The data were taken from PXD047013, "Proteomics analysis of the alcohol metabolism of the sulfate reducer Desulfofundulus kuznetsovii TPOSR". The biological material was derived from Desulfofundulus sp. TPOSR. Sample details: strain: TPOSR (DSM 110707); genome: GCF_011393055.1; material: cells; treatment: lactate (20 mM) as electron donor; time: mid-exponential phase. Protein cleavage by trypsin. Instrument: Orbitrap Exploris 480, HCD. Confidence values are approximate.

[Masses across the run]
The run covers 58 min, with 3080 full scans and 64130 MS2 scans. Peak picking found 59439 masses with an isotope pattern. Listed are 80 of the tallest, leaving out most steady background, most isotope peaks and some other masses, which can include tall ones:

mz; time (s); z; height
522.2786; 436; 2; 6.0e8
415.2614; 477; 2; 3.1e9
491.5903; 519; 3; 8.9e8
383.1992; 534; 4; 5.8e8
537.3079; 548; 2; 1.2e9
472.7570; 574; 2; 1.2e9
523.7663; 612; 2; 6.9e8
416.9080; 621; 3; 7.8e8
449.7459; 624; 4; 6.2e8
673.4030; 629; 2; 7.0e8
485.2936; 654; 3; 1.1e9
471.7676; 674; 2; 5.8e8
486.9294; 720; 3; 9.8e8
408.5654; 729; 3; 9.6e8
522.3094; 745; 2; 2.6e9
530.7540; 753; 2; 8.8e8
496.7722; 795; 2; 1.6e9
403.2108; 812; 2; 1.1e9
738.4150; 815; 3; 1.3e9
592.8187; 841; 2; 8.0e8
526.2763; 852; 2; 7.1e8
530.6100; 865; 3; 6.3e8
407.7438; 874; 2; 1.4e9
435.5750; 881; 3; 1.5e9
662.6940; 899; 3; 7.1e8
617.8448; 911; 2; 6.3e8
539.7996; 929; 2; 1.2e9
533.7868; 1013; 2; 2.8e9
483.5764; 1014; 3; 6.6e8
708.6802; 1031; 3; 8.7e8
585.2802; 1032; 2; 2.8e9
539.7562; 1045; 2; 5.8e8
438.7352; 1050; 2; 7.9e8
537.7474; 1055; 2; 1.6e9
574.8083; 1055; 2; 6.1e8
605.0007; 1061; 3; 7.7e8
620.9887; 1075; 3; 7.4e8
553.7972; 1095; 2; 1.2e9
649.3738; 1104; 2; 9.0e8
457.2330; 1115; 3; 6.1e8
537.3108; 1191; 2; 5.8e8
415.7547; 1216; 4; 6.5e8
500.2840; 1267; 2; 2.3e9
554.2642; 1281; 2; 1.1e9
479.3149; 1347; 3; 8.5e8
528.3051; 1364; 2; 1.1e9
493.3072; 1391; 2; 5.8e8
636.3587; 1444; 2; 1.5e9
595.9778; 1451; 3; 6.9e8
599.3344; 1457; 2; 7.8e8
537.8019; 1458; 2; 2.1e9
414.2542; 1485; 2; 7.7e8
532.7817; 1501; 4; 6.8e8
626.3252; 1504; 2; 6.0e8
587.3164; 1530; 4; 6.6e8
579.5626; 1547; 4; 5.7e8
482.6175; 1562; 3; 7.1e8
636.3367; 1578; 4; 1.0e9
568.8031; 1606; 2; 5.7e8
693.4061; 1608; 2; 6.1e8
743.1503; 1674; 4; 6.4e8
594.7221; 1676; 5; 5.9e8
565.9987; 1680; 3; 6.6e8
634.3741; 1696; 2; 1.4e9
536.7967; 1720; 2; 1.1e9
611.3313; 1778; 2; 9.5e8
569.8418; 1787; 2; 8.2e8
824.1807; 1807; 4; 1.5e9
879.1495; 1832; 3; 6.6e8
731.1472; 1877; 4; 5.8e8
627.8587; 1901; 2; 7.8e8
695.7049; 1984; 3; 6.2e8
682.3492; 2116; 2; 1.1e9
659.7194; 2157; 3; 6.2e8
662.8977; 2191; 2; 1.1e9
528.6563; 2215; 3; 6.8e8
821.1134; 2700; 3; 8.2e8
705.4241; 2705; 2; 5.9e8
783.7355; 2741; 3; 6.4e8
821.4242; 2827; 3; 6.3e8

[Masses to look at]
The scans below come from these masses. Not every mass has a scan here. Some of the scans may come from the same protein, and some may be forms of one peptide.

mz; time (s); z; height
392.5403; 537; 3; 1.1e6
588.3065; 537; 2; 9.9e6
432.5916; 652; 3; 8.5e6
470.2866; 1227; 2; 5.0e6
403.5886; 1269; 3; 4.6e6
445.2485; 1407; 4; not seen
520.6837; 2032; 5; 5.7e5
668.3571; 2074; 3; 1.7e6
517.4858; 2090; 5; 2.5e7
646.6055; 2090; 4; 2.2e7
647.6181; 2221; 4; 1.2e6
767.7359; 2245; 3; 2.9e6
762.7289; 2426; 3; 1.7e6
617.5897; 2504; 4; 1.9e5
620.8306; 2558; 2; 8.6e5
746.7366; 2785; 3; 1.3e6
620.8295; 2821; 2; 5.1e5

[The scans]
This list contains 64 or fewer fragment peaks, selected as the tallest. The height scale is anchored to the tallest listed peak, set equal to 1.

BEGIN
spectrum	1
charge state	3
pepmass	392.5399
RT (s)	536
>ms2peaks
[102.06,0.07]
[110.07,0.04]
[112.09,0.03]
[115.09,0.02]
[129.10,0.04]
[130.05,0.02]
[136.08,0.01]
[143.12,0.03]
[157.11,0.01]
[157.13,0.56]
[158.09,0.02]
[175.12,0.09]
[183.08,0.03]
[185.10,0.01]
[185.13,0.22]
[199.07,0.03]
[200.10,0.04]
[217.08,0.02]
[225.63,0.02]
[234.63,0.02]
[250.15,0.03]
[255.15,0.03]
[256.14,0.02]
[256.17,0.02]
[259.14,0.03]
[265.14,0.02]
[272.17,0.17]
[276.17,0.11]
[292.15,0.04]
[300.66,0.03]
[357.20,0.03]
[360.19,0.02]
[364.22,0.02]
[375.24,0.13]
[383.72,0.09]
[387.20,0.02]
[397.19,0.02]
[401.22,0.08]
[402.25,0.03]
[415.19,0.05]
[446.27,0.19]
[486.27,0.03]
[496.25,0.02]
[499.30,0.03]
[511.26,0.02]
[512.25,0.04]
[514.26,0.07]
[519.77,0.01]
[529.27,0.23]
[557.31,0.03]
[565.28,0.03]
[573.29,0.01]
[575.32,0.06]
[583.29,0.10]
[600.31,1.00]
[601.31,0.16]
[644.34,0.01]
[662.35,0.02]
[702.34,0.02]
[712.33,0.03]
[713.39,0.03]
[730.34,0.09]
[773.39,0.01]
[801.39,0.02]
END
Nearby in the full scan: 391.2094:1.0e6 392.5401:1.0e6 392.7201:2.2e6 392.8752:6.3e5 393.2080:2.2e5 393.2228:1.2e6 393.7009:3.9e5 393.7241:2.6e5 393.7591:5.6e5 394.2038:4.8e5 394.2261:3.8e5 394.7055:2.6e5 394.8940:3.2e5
Ranked matches:
1. EREVSEAVTR [secure, 99%]
From: DNA mismatch repair protein MutL (mutL, A0A1M6BMI6, Desulfofundulus thermosubterraneus)
Explained peaks: y4 (446.27); y3 (375.24); y2 (276.17); b5-H2O (583.29); y1 (175.12); b6 (730.34); a1 (102.06); b4 (514.26); y5 (575.32); b3 (415.19); b5-H2O^2 (292.15); a4 (486.27); y5-H2O (557.31); y2-NH3 (259.14); imm(R-NH3) (112.09); b6-H2O (712.33); b4-H2O (496.25); b7 (801.39); b3-H2O (397.19); a6 (702.34); a3 (387.20); y6 (662.35); y1-NH3 (158.09); y1-H2O (157.11); y6-H2O (644.34)

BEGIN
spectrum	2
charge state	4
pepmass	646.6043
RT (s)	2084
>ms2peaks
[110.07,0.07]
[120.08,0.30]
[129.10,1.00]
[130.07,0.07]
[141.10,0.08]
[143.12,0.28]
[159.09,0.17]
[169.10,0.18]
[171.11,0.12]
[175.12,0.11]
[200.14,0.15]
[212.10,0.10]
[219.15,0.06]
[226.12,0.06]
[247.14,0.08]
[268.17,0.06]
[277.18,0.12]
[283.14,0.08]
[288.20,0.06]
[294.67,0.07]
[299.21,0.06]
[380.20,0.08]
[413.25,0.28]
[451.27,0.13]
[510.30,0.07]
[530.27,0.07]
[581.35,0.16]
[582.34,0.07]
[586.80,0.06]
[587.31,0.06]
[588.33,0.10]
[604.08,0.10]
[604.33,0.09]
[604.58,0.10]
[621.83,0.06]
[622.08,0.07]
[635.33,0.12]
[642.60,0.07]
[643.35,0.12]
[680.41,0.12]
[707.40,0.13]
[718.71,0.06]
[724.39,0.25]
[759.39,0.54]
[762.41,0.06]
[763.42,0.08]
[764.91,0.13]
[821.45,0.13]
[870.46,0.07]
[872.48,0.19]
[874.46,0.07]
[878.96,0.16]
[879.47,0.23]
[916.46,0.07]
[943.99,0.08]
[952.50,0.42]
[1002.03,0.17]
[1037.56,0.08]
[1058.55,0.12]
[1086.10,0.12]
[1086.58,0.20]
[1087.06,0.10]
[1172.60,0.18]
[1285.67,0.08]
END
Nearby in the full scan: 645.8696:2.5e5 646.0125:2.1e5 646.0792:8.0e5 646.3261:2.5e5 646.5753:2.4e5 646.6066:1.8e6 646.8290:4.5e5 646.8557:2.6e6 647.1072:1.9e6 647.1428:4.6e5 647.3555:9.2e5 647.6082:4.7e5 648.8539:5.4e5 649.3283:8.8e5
Ranked matches:
1. VAKNPAVFDLDKLNWLNGHYIR [secure, 99%]
From: Glutamate--tRNA ligase (gltX, A0A1M6G3F8, Desulfofundulus thermosubterraneus)
Explained peaks: y6 (759.39); y15^2 (952.50); imm(F) (120.08); a2 (143.12); b4 (413.25); y18^3 (724.39); y14^2 13C (879.47); y7 (872.48); int. PA (169.10); y9 (1172.60); imm(W) (159.09); y16^2 (1002.03); y14^2 (878.96); b6 (581.35); int. AK (200.14); y3 (451.27); y11^2 (707.40); y13^2 (821.45); y12^2 (764.91); y10^2 (643.35); b7 (680.41); y15^3 (635.33); y8 (1058.55); b2 (171.11); y1 (175.12); y4 (588.33); y20^4 13C2 (604.58); int. NP (212.10); y20^4 (604.08); y20^4 13C (604.33); y17^2 (1037.56); y15-NH3^2 (943.99); y10 (1285.67); b3-H2O^2 (141.10); b5-NH3^2 (247.14); int. NPA (283.14); y6^2 (380.20); b14^2 (763.42); y14-NH3^2 (870.46); imm(H) (110.07); y4^2 (294.67); b5 (510.30); y21^4 13C (622.08); int. PAV (268.17); y19^3 (762.41); y9^2 13C (587.31); y2 (288.20); y21^4 (621.83); b3 (299.21); y9^2 (586.80)

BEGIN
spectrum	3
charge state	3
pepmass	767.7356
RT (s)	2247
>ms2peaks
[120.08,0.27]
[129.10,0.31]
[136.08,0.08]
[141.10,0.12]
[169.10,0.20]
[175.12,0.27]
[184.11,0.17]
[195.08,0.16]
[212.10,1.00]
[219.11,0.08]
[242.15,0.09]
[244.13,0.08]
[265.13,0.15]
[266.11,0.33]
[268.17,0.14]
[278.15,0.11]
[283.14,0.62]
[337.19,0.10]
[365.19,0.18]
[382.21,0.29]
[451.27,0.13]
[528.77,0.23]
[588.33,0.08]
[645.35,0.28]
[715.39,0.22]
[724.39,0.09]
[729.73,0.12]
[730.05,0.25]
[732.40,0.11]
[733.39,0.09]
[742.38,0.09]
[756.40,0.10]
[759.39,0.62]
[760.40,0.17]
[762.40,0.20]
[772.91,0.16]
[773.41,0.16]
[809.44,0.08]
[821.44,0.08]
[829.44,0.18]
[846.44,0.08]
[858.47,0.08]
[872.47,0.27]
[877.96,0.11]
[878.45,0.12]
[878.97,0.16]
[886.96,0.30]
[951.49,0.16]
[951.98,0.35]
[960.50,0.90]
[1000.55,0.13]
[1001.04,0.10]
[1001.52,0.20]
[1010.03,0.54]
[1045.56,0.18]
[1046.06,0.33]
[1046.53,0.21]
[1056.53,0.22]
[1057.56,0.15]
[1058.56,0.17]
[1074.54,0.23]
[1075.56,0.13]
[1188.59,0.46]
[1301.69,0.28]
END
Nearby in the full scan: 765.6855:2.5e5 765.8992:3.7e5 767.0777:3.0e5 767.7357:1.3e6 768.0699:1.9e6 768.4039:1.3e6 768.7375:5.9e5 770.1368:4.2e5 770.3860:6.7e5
Compared with scan 2, the neutral mass is about 282.20 Da lighter. The peaks in common include scan 2's y1, y3, y4, y6 and y7.
Ranked matches:
1. NPAVFDLDKLNW[Oxidation]LNGHYIR [favoured, 70%]
From: Glutamate--tRNA ligase (gltX, A0A1M6G3F8, Desulfofundulus thermosubterraneus), if the peptide is right
Explained peaks: b2 (212.10); y15^2 (960.50); b3 (283.14); y6 (759.39); y16^2 (1010.03); y9 (1188.59); y15-NH3^2 (951.98); b3-NH3 (266.11); y17^2 13C (1046.06); y14^2 (886.96); b4 (382.21); y5 (645.35); y10 (1301.69); y1 (175.12); y7 (872.47); imm(F) (120.08); y8 (1074.54); y11^2 (715.39); y16-NH3^2 (1001.52); int. PA (169.10); y17^2 (1045.56); y13^2 (829.44); b4-NH3 (365.19); a2 (184.11); y12^2 13C (773.41); b2-NH3 (195.08); y12^2 (772.91); y15-H2O^2 (951.49); b3-H2O (265.13); int. PAV (268.17); y3 (451.27); int. PA-CO (141.10); y14-NH3^2 (878.45); y14-H2O^2 (877.96); y16-H2O^2 (1001.04); y6-NH3 (742.38); int. DK (244.13); y4 (588.33); imm(Y) (136.08)

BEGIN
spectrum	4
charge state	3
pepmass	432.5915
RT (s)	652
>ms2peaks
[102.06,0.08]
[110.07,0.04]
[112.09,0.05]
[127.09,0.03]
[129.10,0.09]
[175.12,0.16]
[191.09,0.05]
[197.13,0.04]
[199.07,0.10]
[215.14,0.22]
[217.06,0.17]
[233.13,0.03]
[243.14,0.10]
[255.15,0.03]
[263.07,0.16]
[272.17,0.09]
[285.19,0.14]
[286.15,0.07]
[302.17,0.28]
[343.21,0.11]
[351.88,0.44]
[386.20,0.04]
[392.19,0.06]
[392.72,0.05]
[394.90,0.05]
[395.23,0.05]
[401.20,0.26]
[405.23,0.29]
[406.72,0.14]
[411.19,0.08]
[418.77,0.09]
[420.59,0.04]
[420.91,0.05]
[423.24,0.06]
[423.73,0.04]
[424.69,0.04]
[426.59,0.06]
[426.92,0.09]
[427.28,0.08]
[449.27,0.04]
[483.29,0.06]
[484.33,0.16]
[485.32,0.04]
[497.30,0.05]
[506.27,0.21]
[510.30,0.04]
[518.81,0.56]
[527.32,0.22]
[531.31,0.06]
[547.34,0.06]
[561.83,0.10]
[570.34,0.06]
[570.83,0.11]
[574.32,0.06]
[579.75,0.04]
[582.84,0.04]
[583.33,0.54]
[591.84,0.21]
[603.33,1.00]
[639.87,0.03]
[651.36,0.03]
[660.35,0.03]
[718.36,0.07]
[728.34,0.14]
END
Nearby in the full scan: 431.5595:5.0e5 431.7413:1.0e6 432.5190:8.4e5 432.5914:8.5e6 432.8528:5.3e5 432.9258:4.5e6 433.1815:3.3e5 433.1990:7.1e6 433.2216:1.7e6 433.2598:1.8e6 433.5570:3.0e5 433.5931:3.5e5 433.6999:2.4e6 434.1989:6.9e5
Ranked matches:
1. LEAEGRRPVLR [secure, 98%]
From: Glutamate--tRNA ligase (gltX, A0A1M6G3F8, Desulfofundulus thermosubterraneus)
Explained peaks: y9-NH3^2 (518.81); y10-NH3^2 (583.33); y9^3 (351.88); a2 (215.14); y9^2 (527.32); y10^2 (591.84); y4 (484.33); y1 (175.12); b7^2 (406.72); b2 (243.14); y7-NH3^2 (418.77); parent-NH3^3 (426.92); y7^2 (427.28); imm(E) (102.06); y8-NH3^2 (483.29); parent-H2O^3 (426.59); y10^3 13C (395.23); imm(R-NH3) (112.09); y10^3 (394.90); y10-H2O^2 (582.84)

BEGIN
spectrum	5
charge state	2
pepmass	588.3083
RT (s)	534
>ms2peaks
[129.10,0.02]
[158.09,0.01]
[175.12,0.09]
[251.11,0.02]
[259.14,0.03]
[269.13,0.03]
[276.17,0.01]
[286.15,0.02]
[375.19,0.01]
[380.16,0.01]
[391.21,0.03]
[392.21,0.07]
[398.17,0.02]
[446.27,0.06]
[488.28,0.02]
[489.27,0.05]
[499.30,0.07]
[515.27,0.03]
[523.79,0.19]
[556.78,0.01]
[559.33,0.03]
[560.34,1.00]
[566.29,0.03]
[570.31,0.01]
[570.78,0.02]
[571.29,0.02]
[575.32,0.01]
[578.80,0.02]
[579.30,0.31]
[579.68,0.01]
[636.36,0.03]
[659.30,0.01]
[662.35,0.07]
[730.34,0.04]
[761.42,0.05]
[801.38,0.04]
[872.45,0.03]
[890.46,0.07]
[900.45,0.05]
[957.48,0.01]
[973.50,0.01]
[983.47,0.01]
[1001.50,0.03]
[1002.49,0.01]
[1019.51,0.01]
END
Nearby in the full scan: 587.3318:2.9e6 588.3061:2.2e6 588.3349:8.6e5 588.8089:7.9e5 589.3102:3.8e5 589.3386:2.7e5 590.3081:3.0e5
The same neutral mass as scan 1, at another charge and at about the same time. The peaks in common include scan 1's b6, b7, y1, y2, y4, y5 and y6.
Ranked matches:
1. EREVSEAVTR [secure, 99%]
From: DNA mismatch repair protein MutL (mutL, A0A1M6BMI6, Desulfofundulus thermosubterraneus)
Explained peaks: parent-H2O^2 (579.30); y9^2 (523.79); y1 (175.12); y8 (890.46); y6 (662.35); y4 (446.27); b8 (900.45); y7 (761.42); b6 (730.34); b7 (801.38); y2-NH3 (259.14); y9-NH3^2 (515.27); b2-NH3 (269.13); b9 (1001.50); y8-H2O (872.45); b2 (286.15); b3-NH3 (398.17); y5 (575.32); b9-H2O (983.47); y2 (276.17); y1-NH3 (158.09); a9 (973.50)

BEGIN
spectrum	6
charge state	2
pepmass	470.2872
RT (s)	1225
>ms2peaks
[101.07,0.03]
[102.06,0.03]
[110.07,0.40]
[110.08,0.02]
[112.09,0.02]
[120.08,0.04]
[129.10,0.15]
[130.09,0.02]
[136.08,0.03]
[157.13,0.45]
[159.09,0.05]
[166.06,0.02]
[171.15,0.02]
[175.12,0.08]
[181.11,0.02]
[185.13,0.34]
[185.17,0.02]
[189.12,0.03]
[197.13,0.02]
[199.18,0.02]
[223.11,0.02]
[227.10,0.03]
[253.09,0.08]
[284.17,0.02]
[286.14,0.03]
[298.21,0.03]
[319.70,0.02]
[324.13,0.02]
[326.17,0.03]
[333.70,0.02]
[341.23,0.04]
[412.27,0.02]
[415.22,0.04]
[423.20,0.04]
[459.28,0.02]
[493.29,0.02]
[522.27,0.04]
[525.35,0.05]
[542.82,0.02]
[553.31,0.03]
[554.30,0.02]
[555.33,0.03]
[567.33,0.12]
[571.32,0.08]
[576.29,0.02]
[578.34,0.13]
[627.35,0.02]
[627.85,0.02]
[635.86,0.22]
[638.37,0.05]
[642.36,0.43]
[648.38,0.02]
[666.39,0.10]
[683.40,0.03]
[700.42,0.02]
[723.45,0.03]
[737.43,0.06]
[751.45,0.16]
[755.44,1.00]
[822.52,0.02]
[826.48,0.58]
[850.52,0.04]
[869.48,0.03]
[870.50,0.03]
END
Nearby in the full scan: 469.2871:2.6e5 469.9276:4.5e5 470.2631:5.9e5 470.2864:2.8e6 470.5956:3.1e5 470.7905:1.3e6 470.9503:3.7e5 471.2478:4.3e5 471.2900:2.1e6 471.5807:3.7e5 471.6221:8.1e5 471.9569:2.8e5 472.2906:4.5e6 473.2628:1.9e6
Ranked matches:
1. LALARPEVA [secure, 99%]
From: DNA mismatch repair protein MutL (mutL, A0A1M6BMI6, Desulfofundulus thermosubterraneus)
Explained peaks: y7 (755.44); y8 (826.48); a2 (157.13); y6 (642.36); b2 (185.13); b7 (751.45); y5 (571.32); y7-H2O (737.43); b5 (525.35); y4 (415.22); int. LAR (341.23); b8 (850.52); y5-H2O (553.31); int. PE (227.10); y2 (189.12); b3 (298.21); imm(E) (102.06); a7 (723.45); int. PEV (326.17); int. ALAR (412.27); imm(R-NH3) (112.09)

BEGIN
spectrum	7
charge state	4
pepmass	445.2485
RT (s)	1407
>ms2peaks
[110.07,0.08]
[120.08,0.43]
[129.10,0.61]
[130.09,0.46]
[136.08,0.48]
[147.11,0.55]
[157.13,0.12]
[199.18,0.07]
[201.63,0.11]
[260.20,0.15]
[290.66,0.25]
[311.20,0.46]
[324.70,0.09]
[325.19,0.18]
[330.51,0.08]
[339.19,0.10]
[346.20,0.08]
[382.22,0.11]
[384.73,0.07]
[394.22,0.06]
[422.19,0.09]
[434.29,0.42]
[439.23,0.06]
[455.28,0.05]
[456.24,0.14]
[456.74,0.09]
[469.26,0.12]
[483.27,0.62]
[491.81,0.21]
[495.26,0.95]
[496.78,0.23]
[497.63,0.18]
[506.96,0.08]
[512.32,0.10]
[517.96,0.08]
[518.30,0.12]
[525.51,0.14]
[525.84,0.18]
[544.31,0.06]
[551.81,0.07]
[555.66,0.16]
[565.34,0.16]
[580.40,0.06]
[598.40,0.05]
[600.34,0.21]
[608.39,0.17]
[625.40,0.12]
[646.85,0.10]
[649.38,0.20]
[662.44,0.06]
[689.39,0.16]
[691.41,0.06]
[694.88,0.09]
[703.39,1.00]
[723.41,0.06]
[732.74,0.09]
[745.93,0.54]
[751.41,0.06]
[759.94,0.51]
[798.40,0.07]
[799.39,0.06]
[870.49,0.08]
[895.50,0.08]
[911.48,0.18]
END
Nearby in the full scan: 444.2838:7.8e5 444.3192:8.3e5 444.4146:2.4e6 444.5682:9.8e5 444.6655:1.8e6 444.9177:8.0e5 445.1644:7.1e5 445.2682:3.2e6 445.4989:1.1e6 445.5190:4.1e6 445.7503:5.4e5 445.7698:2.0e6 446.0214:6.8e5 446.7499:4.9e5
Ranked matches: unknown

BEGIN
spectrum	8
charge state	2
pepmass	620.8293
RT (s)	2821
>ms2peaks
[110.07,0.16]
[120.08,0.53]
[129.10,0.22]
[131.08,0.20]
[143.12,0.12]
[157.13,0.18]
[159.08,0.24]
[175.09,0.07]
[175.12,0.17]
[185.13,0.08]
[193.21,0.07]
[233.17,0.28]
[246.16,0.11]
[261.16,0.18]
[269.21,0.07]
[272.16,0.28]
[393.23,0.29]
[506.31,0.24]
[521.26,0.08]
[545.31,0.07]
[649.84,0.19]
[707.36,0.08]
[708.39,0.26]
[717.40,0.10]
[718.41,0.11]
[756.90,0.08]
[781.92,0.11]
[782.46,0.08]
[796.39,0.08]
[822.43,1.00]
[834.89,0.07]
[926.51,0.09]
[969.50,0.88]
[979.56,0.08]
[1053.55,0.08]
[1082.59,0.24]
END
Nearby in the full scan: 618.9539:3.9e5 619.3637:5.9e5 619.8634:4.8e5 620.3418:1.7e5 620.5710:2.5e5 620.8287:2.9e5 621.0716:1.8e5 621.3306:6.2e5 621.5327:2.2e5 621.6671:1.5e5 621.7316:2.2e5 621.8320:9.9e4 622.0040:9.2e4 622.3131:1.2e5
Ranked matches:
1. SALFNW[Oxidation]LFAR [probable, 90%]
From: Glutamate--tRNA ligase (gltX, A0A1M6G3F8, Desulfofundulus thermosubterraneus)
Explained peaks: y6 (822.43); y7 (969.50); imm(F) (120.08); y3 (393.23); int. LF-CO (233.17); b3 (272.16); y5 (708.39); b2 (159.08); y4 (506.31); a2 (131.08); int. AL-CO (157.13); int. LF (261.16); y1 (175.12); y2 (246.16); int. AL (185.13)

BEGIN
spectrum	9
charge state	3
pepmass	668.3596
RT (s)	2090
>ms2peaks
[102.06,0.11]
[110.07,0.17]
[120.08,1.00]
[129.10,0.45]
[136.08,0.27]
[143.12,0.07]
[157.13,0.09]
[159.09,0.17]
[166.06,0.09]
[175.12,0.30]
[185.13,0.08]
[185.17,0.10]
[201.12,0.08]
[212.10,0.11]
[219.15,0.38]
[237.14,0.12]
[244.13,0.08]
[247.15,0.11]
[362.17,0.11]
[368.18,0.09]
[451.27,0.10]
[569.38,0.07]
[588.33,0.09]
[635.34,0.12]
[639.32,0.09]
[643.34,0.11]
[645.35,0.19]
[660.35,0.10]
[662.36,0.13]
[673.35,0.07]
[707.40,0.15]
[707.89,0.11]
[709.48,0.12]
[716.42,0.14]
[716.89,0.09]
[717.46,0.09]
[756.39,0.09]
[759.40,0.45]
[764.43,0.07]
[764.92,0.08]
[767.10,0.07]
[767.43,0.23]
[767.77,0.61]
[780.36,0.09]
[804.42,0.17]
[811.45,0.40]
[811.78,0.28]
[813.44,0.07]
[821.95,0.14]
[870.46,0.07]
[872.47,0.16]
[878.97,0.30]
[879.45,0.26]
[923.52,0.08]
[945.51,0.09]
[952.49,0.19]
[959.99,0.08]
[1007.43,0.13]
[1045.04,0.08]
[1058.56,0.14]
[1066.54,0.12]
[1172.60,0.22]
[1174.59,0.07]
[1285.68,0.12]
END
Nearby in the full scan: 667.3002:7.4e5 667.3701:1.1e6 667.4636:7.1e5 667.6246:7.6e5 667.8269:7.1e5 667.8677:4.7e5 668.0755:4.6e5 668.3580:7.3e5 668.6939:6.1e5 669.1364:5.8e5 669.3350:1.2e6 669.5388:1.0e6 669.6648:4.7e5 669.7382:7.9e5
Compared with scan 2, the neutral mass is about 580.33 Da lighter. The peaks in common include that scan's y9, y10, y10^2, y11^2, y12^2, y14^2, y15^2 and y15^3.
Ranked matches:
1. VFDLDKLNWLNGHYIR [secure, 99%]
From: Glutamate--tRNA ligase (gltX, A0A1M6G3F8, Desulfofundulus thermosubterraneus)
Explained peaks: imm(F) (120.08); y6 (759.40); a2 (219.15); y14^2 (878.97); y1 (175.12); imm(Y) (136.08); y9 (1172.60); y5 (645.35); y15^2 (952.49); imm(H) (110.07); imm(W) (159.09); y7 (872.47); y11^2 (707.40); y8 (1058.56); parent-H2O^3 (662.36); y10 (1285.68); y15^3 (635.34); b2 (247.15); b3 (362.17); y10^2 (643.34); y3 (451.27); b8 (945.51); y4 (588.33); y12-NH3^2 (756.39); int. DK (244.13); y12^2 (764.92); y14-NH3^2 (870.46); b7-H2O (813.44)

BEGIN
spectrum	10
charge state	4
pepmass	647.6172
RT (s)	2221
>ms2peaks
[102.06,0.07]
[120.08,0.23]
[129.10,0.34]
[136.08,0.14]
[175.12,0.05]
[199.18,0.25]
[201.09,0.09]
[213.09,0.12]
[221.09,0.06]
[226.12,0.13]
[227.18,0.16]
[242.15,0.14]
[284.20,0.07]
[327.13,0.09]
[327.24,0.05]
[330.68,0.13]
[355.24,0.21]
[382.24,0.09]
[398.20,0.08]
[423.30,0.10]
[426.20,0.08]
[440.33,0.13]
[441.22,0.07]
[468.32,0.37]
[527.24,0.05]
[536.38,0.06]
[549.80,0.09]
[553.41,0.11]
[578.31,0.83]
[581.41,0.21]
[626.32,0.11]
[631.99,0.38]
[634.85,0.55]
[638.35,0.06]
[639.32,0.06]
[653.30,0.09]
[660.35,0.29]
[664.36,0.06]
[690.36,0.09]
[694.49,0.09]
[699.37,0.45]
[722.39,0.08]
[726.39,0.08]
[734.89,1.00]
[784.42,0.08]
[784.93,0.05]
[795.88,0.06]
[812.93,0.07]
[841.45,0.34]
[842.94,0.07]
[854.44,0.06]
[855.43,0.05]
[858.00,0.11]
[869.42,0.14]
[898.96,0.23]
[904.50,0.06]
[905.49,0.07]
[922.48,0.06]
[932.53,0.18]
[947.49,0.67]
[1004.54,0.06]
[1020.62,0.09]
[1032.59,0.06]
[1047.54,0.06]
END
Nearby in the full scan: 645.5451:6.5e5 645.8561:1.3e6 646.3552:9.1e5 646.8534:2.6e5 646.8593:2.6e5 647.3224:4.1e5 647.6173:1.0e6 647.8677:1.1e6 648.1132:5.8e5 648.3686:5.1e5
Ranked matches:
1. ILAGLLLPDGGAAE[Methyl]IAGYDVVRHPR [favoured, 65%]
2. ILAGLLLPDGGAAEIAGYD[Methyl]VVRHPR [outside chance, 15%]
From: ABC-2 type transport system ATP-binding protein (SAMN02745219_00204, A0A1M6AMH7, Desulfofundulus thermosubterraneus), if the peptide is right
Explained peaks, assuming the first: y18^2 (947.49); y18^3 (631.99); b5 (468.32); y16^2 (841.45); a2 (199.18); y17^2 (898.96); b4 (355.24); b6 (581.41); b2 (227.18); int. LAG (242.15); imm(Y) (136.08); a5 (440.33); a6 (553.41); b11 (1020.62); y9^2 (549.80); int. PDGG (327.13); b7 (694.49); y6^2 (382.24); y14^2 (784.42); y15^2 (812.93); int. GLL (284.20); y1 (175.12); a4 (327.24)

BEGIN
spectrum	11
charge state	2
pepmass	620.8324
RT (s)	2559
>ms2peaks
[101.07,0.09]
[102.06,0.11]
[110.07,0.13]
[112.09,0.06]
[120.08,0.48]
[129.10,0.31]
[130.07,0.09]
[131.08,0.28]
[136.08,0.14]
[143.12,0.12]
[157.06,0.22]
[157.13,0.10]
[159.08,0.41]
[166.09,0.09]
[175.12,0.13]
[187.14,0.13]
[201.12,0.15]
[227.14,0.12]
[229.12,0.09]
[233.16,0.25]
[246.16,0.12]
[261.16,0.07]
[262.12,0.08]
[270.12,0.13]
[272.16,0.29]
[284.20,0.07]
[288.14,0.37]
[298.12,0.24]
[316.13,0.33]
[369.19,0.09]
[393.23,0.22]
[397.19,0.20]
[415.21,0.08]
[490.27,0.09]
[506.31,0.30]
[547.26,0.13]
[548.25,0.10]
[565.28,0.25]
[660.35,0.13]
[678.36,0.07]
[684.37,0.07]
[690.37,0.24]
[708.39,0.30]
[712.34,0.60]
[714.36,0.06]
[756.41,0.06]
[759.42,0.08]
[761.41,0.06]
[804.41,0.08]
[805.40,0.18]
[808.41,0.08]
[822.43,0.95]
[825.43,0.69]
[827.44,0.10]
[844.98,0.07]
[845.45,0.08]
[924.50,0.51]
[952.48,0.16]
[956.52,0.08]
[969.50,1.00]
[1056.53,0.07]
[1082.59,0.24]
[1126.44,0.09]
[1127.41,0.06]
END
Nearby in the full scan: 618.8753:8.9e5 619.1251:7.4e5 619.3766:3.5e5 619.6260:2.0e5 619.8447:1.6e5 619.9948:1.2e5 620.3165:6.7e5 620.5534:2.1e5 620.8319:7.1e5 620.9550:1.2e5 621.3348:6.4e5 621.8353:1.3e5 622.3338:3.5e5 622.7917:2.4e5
The same precursor as scan 8, but 4 min earlier. Recurring here: scan 8's b3, y1, y2, y3, y4, y5, y6 and y7.
Ranked matches:
1. SALFNW[Oxidation]LFAR [probable, 90%]
From: Glutamate--tRNA ligase (gltX, A0A1M6G3F8, Desulfofundulus thermosubterraneus)
Explained peaks: y7 (969.50); y6 (822.43); imm(F) (120.08); b2 (159.08); y4 (506.31); y5 (708.39); b3 (272.16); a2 (131.08); y8 (1082.59); y3 (393.23); y6-NH3 (805.40); y7-NH3 (952.48); y1 (175.12); y2 (246.16); imm(R-NH3) (112.09)

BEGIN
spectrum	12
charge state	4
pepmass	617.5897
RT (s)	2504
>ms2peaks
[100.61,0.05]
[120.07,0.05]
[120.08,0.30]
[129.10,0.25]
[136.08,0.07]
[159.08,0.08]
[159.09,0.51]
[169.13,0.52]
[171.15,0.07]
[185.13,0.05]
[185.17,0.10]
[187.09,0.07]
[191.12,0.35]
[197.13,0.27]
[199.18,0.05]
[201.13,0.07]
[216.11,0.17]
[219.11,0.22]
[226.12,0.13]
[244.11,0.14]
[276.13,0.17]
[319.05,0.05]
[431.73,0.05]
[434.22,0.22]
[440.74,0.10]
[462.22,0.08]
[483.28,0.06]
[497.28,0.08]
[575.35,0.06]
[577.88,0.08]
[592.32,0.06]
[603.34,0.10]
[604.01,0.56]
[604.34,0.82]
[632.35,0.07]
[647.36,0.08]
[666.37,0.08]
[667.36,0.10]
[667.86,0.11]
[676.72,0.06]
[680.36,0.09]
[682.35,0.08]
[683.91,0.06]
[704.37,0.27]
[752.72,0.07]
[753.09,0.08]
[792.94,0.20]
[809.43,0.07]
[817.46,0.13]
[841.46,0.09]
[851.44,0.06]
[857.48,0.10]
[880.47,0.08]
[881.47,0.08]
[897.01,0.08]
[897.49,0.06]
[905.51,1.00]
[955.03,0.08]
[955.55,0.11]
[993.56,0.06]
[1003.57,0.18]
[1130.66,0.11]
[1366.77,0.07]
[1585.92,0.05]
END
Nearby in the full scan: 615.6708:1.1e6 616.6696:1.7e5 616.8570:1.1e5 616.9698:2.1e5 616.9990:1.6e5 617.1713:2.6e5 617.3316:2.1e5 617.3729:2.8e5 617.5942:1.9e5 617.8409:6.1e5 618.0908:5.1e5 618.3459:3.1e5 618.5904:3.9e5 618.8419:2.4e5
Ranked matches:
1. AFGWPVPQFAHVSLILGQDRTK [probable, 90%]
From: Glutamate--tRNA ligase (gltX, A0A1M6G3F8, Desulfofundulus thermosubterraneus)
Explained peaks: y16^2 (905.51); y16^3 13C (604.34); y16^3 (604.01); int. PV-CO (169.13); imm(W) (159.09); a2 (191.12); imm(F) (120.08); y6 (704.37); int. PV (197.13); y1-H2O (129.10); a4 (434.22); b2 (219.11); y14^2 (792.94); y18^2 (1003.57); int. GW-CO (216.11); b3 (276.13); int. GW (244.11); int. PQ (226.12); y7 (817.46); y10 (1130.66); int. PQFAHV (680.36); b4 (462.22); y17^2 (955.03); y12 (1366.77)

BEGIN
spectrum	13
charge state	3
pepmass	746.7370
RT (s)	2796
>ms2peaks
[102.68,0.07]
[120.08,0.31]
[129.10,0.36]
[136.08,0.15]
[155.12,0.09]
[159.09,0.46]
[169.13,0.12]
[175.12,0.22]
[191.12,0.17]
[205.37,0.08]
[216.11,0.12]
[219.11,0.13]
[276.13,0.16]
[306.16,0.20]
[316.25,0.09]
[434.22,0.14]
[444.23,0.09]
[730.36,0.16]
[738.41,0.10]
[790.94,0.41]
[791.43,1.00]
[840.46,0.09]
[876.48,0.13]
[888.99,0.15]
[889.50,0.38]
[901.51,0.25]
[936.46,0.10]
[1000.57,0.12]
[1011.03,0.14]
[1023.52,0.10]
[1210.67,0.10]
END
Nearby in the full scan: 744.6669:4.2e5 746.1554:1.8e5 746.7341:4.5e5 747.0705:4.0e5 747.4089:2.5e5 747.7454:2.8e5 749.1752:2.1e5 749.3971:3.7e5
Relative to scan 12, the neutral mass is about 229.14 Da lighter. Recurring here: scan 12's b2 and b3. Moved by the same mass, divided by the ion's charge: scan 12's y10 to 901.51 (y8 here), y16^2 to 790.94 (y14^2 here), y17^2 to 840.46 (y15^2 here), y18^2 to 888.99 (y16^2 here).
Ranked matches:
1. AFGWPVPQFAHVSLILGQDR [probable, 90%]
From: Glutamate--tRNA ligase (gltX, A0A1M6G3F8, Desulfofundulus thermosubterraneus)
Explained peaks: imm(W) (159.09); y14^2 (790.94); imm(F) (120.08); y8 (901.51); y1 (175.12); a2 (191.12); b3 (276.13); y16^2 (888.99); b2 (219.11); y9 (1000.57); b19-H2O^2 (1023.52); int. PQFA (444.23); y15^2 (840.46)

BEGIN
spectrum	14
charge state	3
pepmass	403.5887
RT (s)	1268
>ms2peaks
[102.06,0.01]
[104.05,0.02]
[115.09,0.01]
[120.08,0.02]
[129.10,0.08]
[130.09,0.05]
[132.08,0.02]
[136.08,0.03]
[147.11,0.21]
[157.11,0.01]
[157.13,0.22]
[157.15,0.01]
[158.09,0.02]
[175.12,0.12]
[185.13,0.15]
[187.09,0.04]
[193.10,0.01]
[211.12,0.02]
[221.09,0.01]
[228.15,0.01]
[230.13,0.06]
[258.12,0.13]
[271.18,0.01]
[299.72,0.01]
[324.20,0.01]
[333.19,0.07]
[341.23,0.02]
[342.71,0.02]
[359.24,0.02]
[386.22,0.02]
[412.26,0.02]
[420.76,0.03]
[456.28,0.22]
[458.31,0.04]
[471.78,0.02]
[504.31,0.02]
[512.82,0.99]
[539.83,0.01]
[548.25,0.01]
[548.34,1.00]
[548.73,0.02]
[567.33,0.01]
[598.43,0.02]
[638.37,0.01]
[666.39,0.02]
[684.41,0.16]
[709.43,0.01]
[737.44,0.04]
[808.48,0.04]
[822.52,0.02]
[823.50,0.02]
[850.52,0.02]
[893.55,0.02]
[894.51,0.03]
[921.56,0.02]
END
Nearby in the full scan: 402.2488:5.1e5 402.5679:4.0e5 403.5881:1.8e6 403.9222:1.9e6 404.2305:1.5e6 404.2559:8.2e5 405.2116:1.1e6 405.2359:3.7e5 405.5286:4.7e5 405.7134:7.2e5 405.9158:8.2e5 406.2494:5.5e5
Relative to scan 6, this peptide measures about 269.18 Da heavier. Shared peaks include that scan's b2 and b8. Shifted by that mass: scan 6's y2 to 458.31 (y4 here), y4 to 684.41 (y6 here).
Ranked matches:
1. LALARPEVAIR [secure, 99%]
From: DNA mismatch repair protein MutL (mutL, A0A1M6BMI6, Desulfofundulus thermosubterraneus)
Explained peaks: y10^2 (548.34); y9^2 (512.82); a2 (157.13); y8^2 (456.28); y6 (684.41); b2 (185.13); y1 (175.12); y4 (458.31); y8-NH3 (894.51); y7^2 (420.76); b9 (921.56); y6^2 (342.71); b8 (850.52); y3-H2O (341.23); y3 (359.24); y1-NH3 (158.09); a8 (822.52); y9-NH3^2 (504.31); y2-NH3 (271.18); imm(E) (102.06); y1-H2O (157.11); int. AR (228.15)

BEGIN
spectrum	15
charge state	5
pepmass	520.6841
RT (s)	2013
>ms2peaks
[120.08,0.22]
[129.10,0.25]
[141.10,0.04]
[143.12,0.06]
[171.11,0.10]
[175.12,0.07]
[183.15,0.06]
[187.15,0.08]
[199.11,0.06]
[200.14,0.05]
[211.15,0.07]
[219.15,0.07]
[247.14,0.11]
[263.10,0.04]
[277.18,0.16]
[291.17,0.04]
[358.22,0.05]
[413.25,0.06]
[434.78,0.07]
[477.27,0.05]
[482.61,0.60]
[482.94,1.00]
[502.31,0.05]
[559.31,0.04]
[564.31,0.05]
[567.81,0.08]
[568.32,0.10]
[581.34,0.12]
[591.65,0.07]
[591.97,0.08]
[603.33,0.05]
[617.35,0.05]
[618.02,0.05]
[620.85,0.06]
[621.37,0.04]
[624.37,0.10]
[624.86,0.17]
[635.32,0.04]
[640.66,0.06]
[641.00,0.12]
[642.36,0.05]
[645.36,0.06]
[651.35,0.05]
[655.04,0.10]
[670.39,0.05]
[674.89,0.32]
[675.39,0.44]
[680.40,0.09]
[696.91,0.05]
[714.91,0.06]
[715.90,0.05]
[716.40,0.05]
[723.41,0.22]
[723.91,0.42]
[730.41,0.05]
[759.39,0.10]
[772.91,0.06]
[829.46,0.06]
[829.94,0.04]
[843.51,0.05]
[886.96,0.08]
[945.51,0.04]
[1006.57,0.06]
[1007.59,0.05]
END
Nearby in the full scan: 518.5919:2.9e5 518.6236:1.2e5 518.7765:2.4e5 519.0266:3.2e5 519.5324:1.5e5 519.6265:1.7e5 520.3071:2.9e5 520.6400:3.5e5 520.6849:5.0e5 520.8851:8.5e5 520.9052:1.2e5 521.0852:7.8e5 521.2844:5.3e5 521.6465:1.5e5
Compared with scan 2, the neutral mass is about 16.00 Da heavier. The peaks in common include scan 2's b2, b4, b6, b7, y1 and y6. Shifted by that mass, divided by the ion's charge: scan 2's y10^2 to 651.35, y12^2 to 772.91, y13^2 to 829.46, y14^2 to 886.96, y15^3 to 640.66.
Ranked matches:
1. VAKNPAVFDLDKLNW[Oxidation]LNGHYIR [favoured, 70%]
From: Glutamate--tRNA ligase (gltX, A0A1M6G3F8, Desulfofundulus thermosubterraneus), if the peptide is right
Explained peaks: imm(F) (120.08); y15^3 13C (641.00); b6 (581.34); b5-NH3^2 (247.14); b2 (171.11); y6 (759.39); b7 (680.40); y14^2 (886.96); y14^3 (591.65); y1 (175.12); b4 (413.25); y12^2 (772.91); y15^3 (640.66); a2 (143.12); y5 (645.36); y13^2 (829.46); y11^3 (477.27); y10^2 (651.35); b6-NH3 (564.31); b3-H2O^2 (141.10); b6^2 (291.17)

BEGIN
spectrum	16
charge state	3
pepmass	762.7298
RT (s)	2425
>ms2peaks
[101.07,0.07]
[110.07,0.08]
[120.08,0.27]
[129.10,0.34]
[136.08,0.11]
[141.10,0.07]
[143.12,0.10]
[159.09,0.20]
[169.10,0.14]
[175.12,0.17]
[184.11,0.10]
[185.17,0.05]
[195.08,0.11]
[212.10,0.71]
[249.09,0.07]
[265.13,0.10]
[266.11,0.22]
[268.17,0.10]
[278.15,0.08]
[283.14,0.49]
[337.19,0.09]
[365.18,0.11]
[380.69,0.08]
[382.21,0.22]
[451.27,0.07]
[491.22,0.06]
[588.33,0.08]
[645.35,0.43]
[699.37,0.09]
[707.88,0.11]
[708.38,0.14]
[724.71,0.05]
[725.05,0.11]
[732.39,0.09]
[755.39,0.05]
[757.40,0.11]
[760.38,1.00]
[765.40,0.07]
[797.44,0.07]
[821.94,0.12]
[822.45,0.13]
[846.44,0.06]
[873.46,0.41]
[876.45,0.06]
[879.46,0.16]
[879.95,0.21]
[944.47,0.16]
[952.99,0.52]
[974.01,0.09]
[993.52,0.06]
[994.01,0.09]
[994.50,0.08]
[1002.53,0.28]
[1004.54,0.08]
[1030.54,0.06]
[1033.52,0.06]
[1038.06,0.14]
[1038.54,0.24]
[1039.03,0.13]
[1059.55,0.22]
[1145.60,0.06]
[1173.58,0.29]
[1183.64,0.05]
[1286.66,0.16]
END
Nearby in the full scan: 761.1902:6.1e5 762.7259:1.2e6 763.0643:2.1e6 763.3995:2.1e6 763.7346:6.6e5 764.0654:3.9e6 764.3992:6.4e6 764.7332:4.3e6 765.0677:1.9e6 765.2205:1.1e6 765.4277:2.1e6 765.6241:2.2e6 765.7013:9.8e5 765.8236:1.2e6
Against scan 9, the neutral mass is about 283.11 Da heavier. Shared peaks include scan 9's y1, y3, y4 and y5.
Ranked matches:
1. NPAVFDLDKLNWLN[Deamidated]GHYIR [secure, 99%]
From: Glutamate--tRNA ligase (gltX, A0A1M6G3F8, Desulfofundulus thermosubterraneus)
Explained peaks: y6 (760.38); b2 (212.10); y15^2 (952.99); b3 (283.14); y5 (645.35); y7 (873.46); y9 (1173.58); y16^2 (1002.53); imm(F) (120.08); y8 (1059.55); b3-NH3 (266.11); b4 (382.21); imm(W) (159.09); y1 (175.12); y14^2 (879.46); y15-NH3^2 (944.47); y10 (1286.66); int. PA (169.10); y11^2 13C (708.38); y13^2 13C (822.45); y13^2 (821.94); y11^2 (707.88); b4-NH3 (365.18); b2-NH3 (195.08); b7 (757.40); y18^3 13C (725.05); imm(Y) (136.08); a2 (184.11); int. PAV (268.17); b3-H2O (265.13); y16-NH3^2 (994.01); y11-NH3^2 (699.37); imm(H) (110.07); y6^2 (380.69); y4 (588.33); int. PA-CO (141.10); y3 (451.27); y12^2 (765.40); y16-H2O^2 (993.52); int. FDLD (491.22); y18^3 (724.71); b13-NH3^2 (755.39)

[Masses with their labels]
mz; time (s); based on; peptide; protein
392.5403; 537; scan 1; EREVSEAVTR; mutL
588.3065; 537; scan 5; EREVSEAVTR; mutL
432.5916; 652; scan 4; LEAEGRRPVLR; gltX
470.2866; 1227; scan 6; LALARPEVA; mutL
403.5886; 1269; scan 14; LALARPEVAIR; mutL
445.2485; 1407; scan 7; unassigned; -
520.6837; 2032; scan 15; VAKNPAVFDLDKLNW[Oxidation]LNGHYIR (uncertain); gltX, if the peptide is right
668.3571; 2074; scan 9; VFDLDKLNWLNGHYIR; gltX
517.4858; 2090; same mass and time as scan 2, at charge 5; VAKNPAVFDLDKLNWLNGHYIR; gltX
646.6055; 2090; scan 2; VAKNPAVFDLDKLNWLNGHYIR; gltX
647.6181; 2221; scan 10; ILAGLLLPDGGAAE[Methyl]IAGYDVVRHPR (uncertain); ABC-2 type transport system ATP-binding protein (A0A1M6AMH7), if the peptide is right
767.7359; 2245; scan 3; NPAVFDLDKLNW[Oxidation]LNGHYIR (uncertain); gltX, if the peptide is right
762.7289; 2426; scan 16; NPAVFDLDKLNWLN[Deamidated]GHYIR; gltX
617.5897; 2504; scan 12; AFGWPVPQFAHVSLILGQDRTK; gltX
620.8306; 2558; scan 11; SALFNW[Oxidation]LFAR; gltX
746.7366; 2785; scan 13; AFGWPVPQFAHVSLILGQDR; gltX
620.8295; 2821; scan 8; SALFNW[Oxidation]LFAR; gltX

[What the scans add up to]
- Scans 1, 5, 6 and 14: 3 peptides of DNA mismatch repair protein MutL (mutL, A0A1M6BMI6, Desulfofundulus thermosubterraneus). These scans cover residues 178-188 and 312-321 of its 591 residues.
- Scans 2, 4, 8, 9, 11, 12, 13 and 16: 7 peptides of Glutamate--tRNA ligase (gltX, A0A1M6G3F8, Desulfofundulus thermosubterraneus). These scans cover residues 23-32, 145-155, 230-251 and 306-327 of its 482 residues. Scans 3 and 15 may belong here too.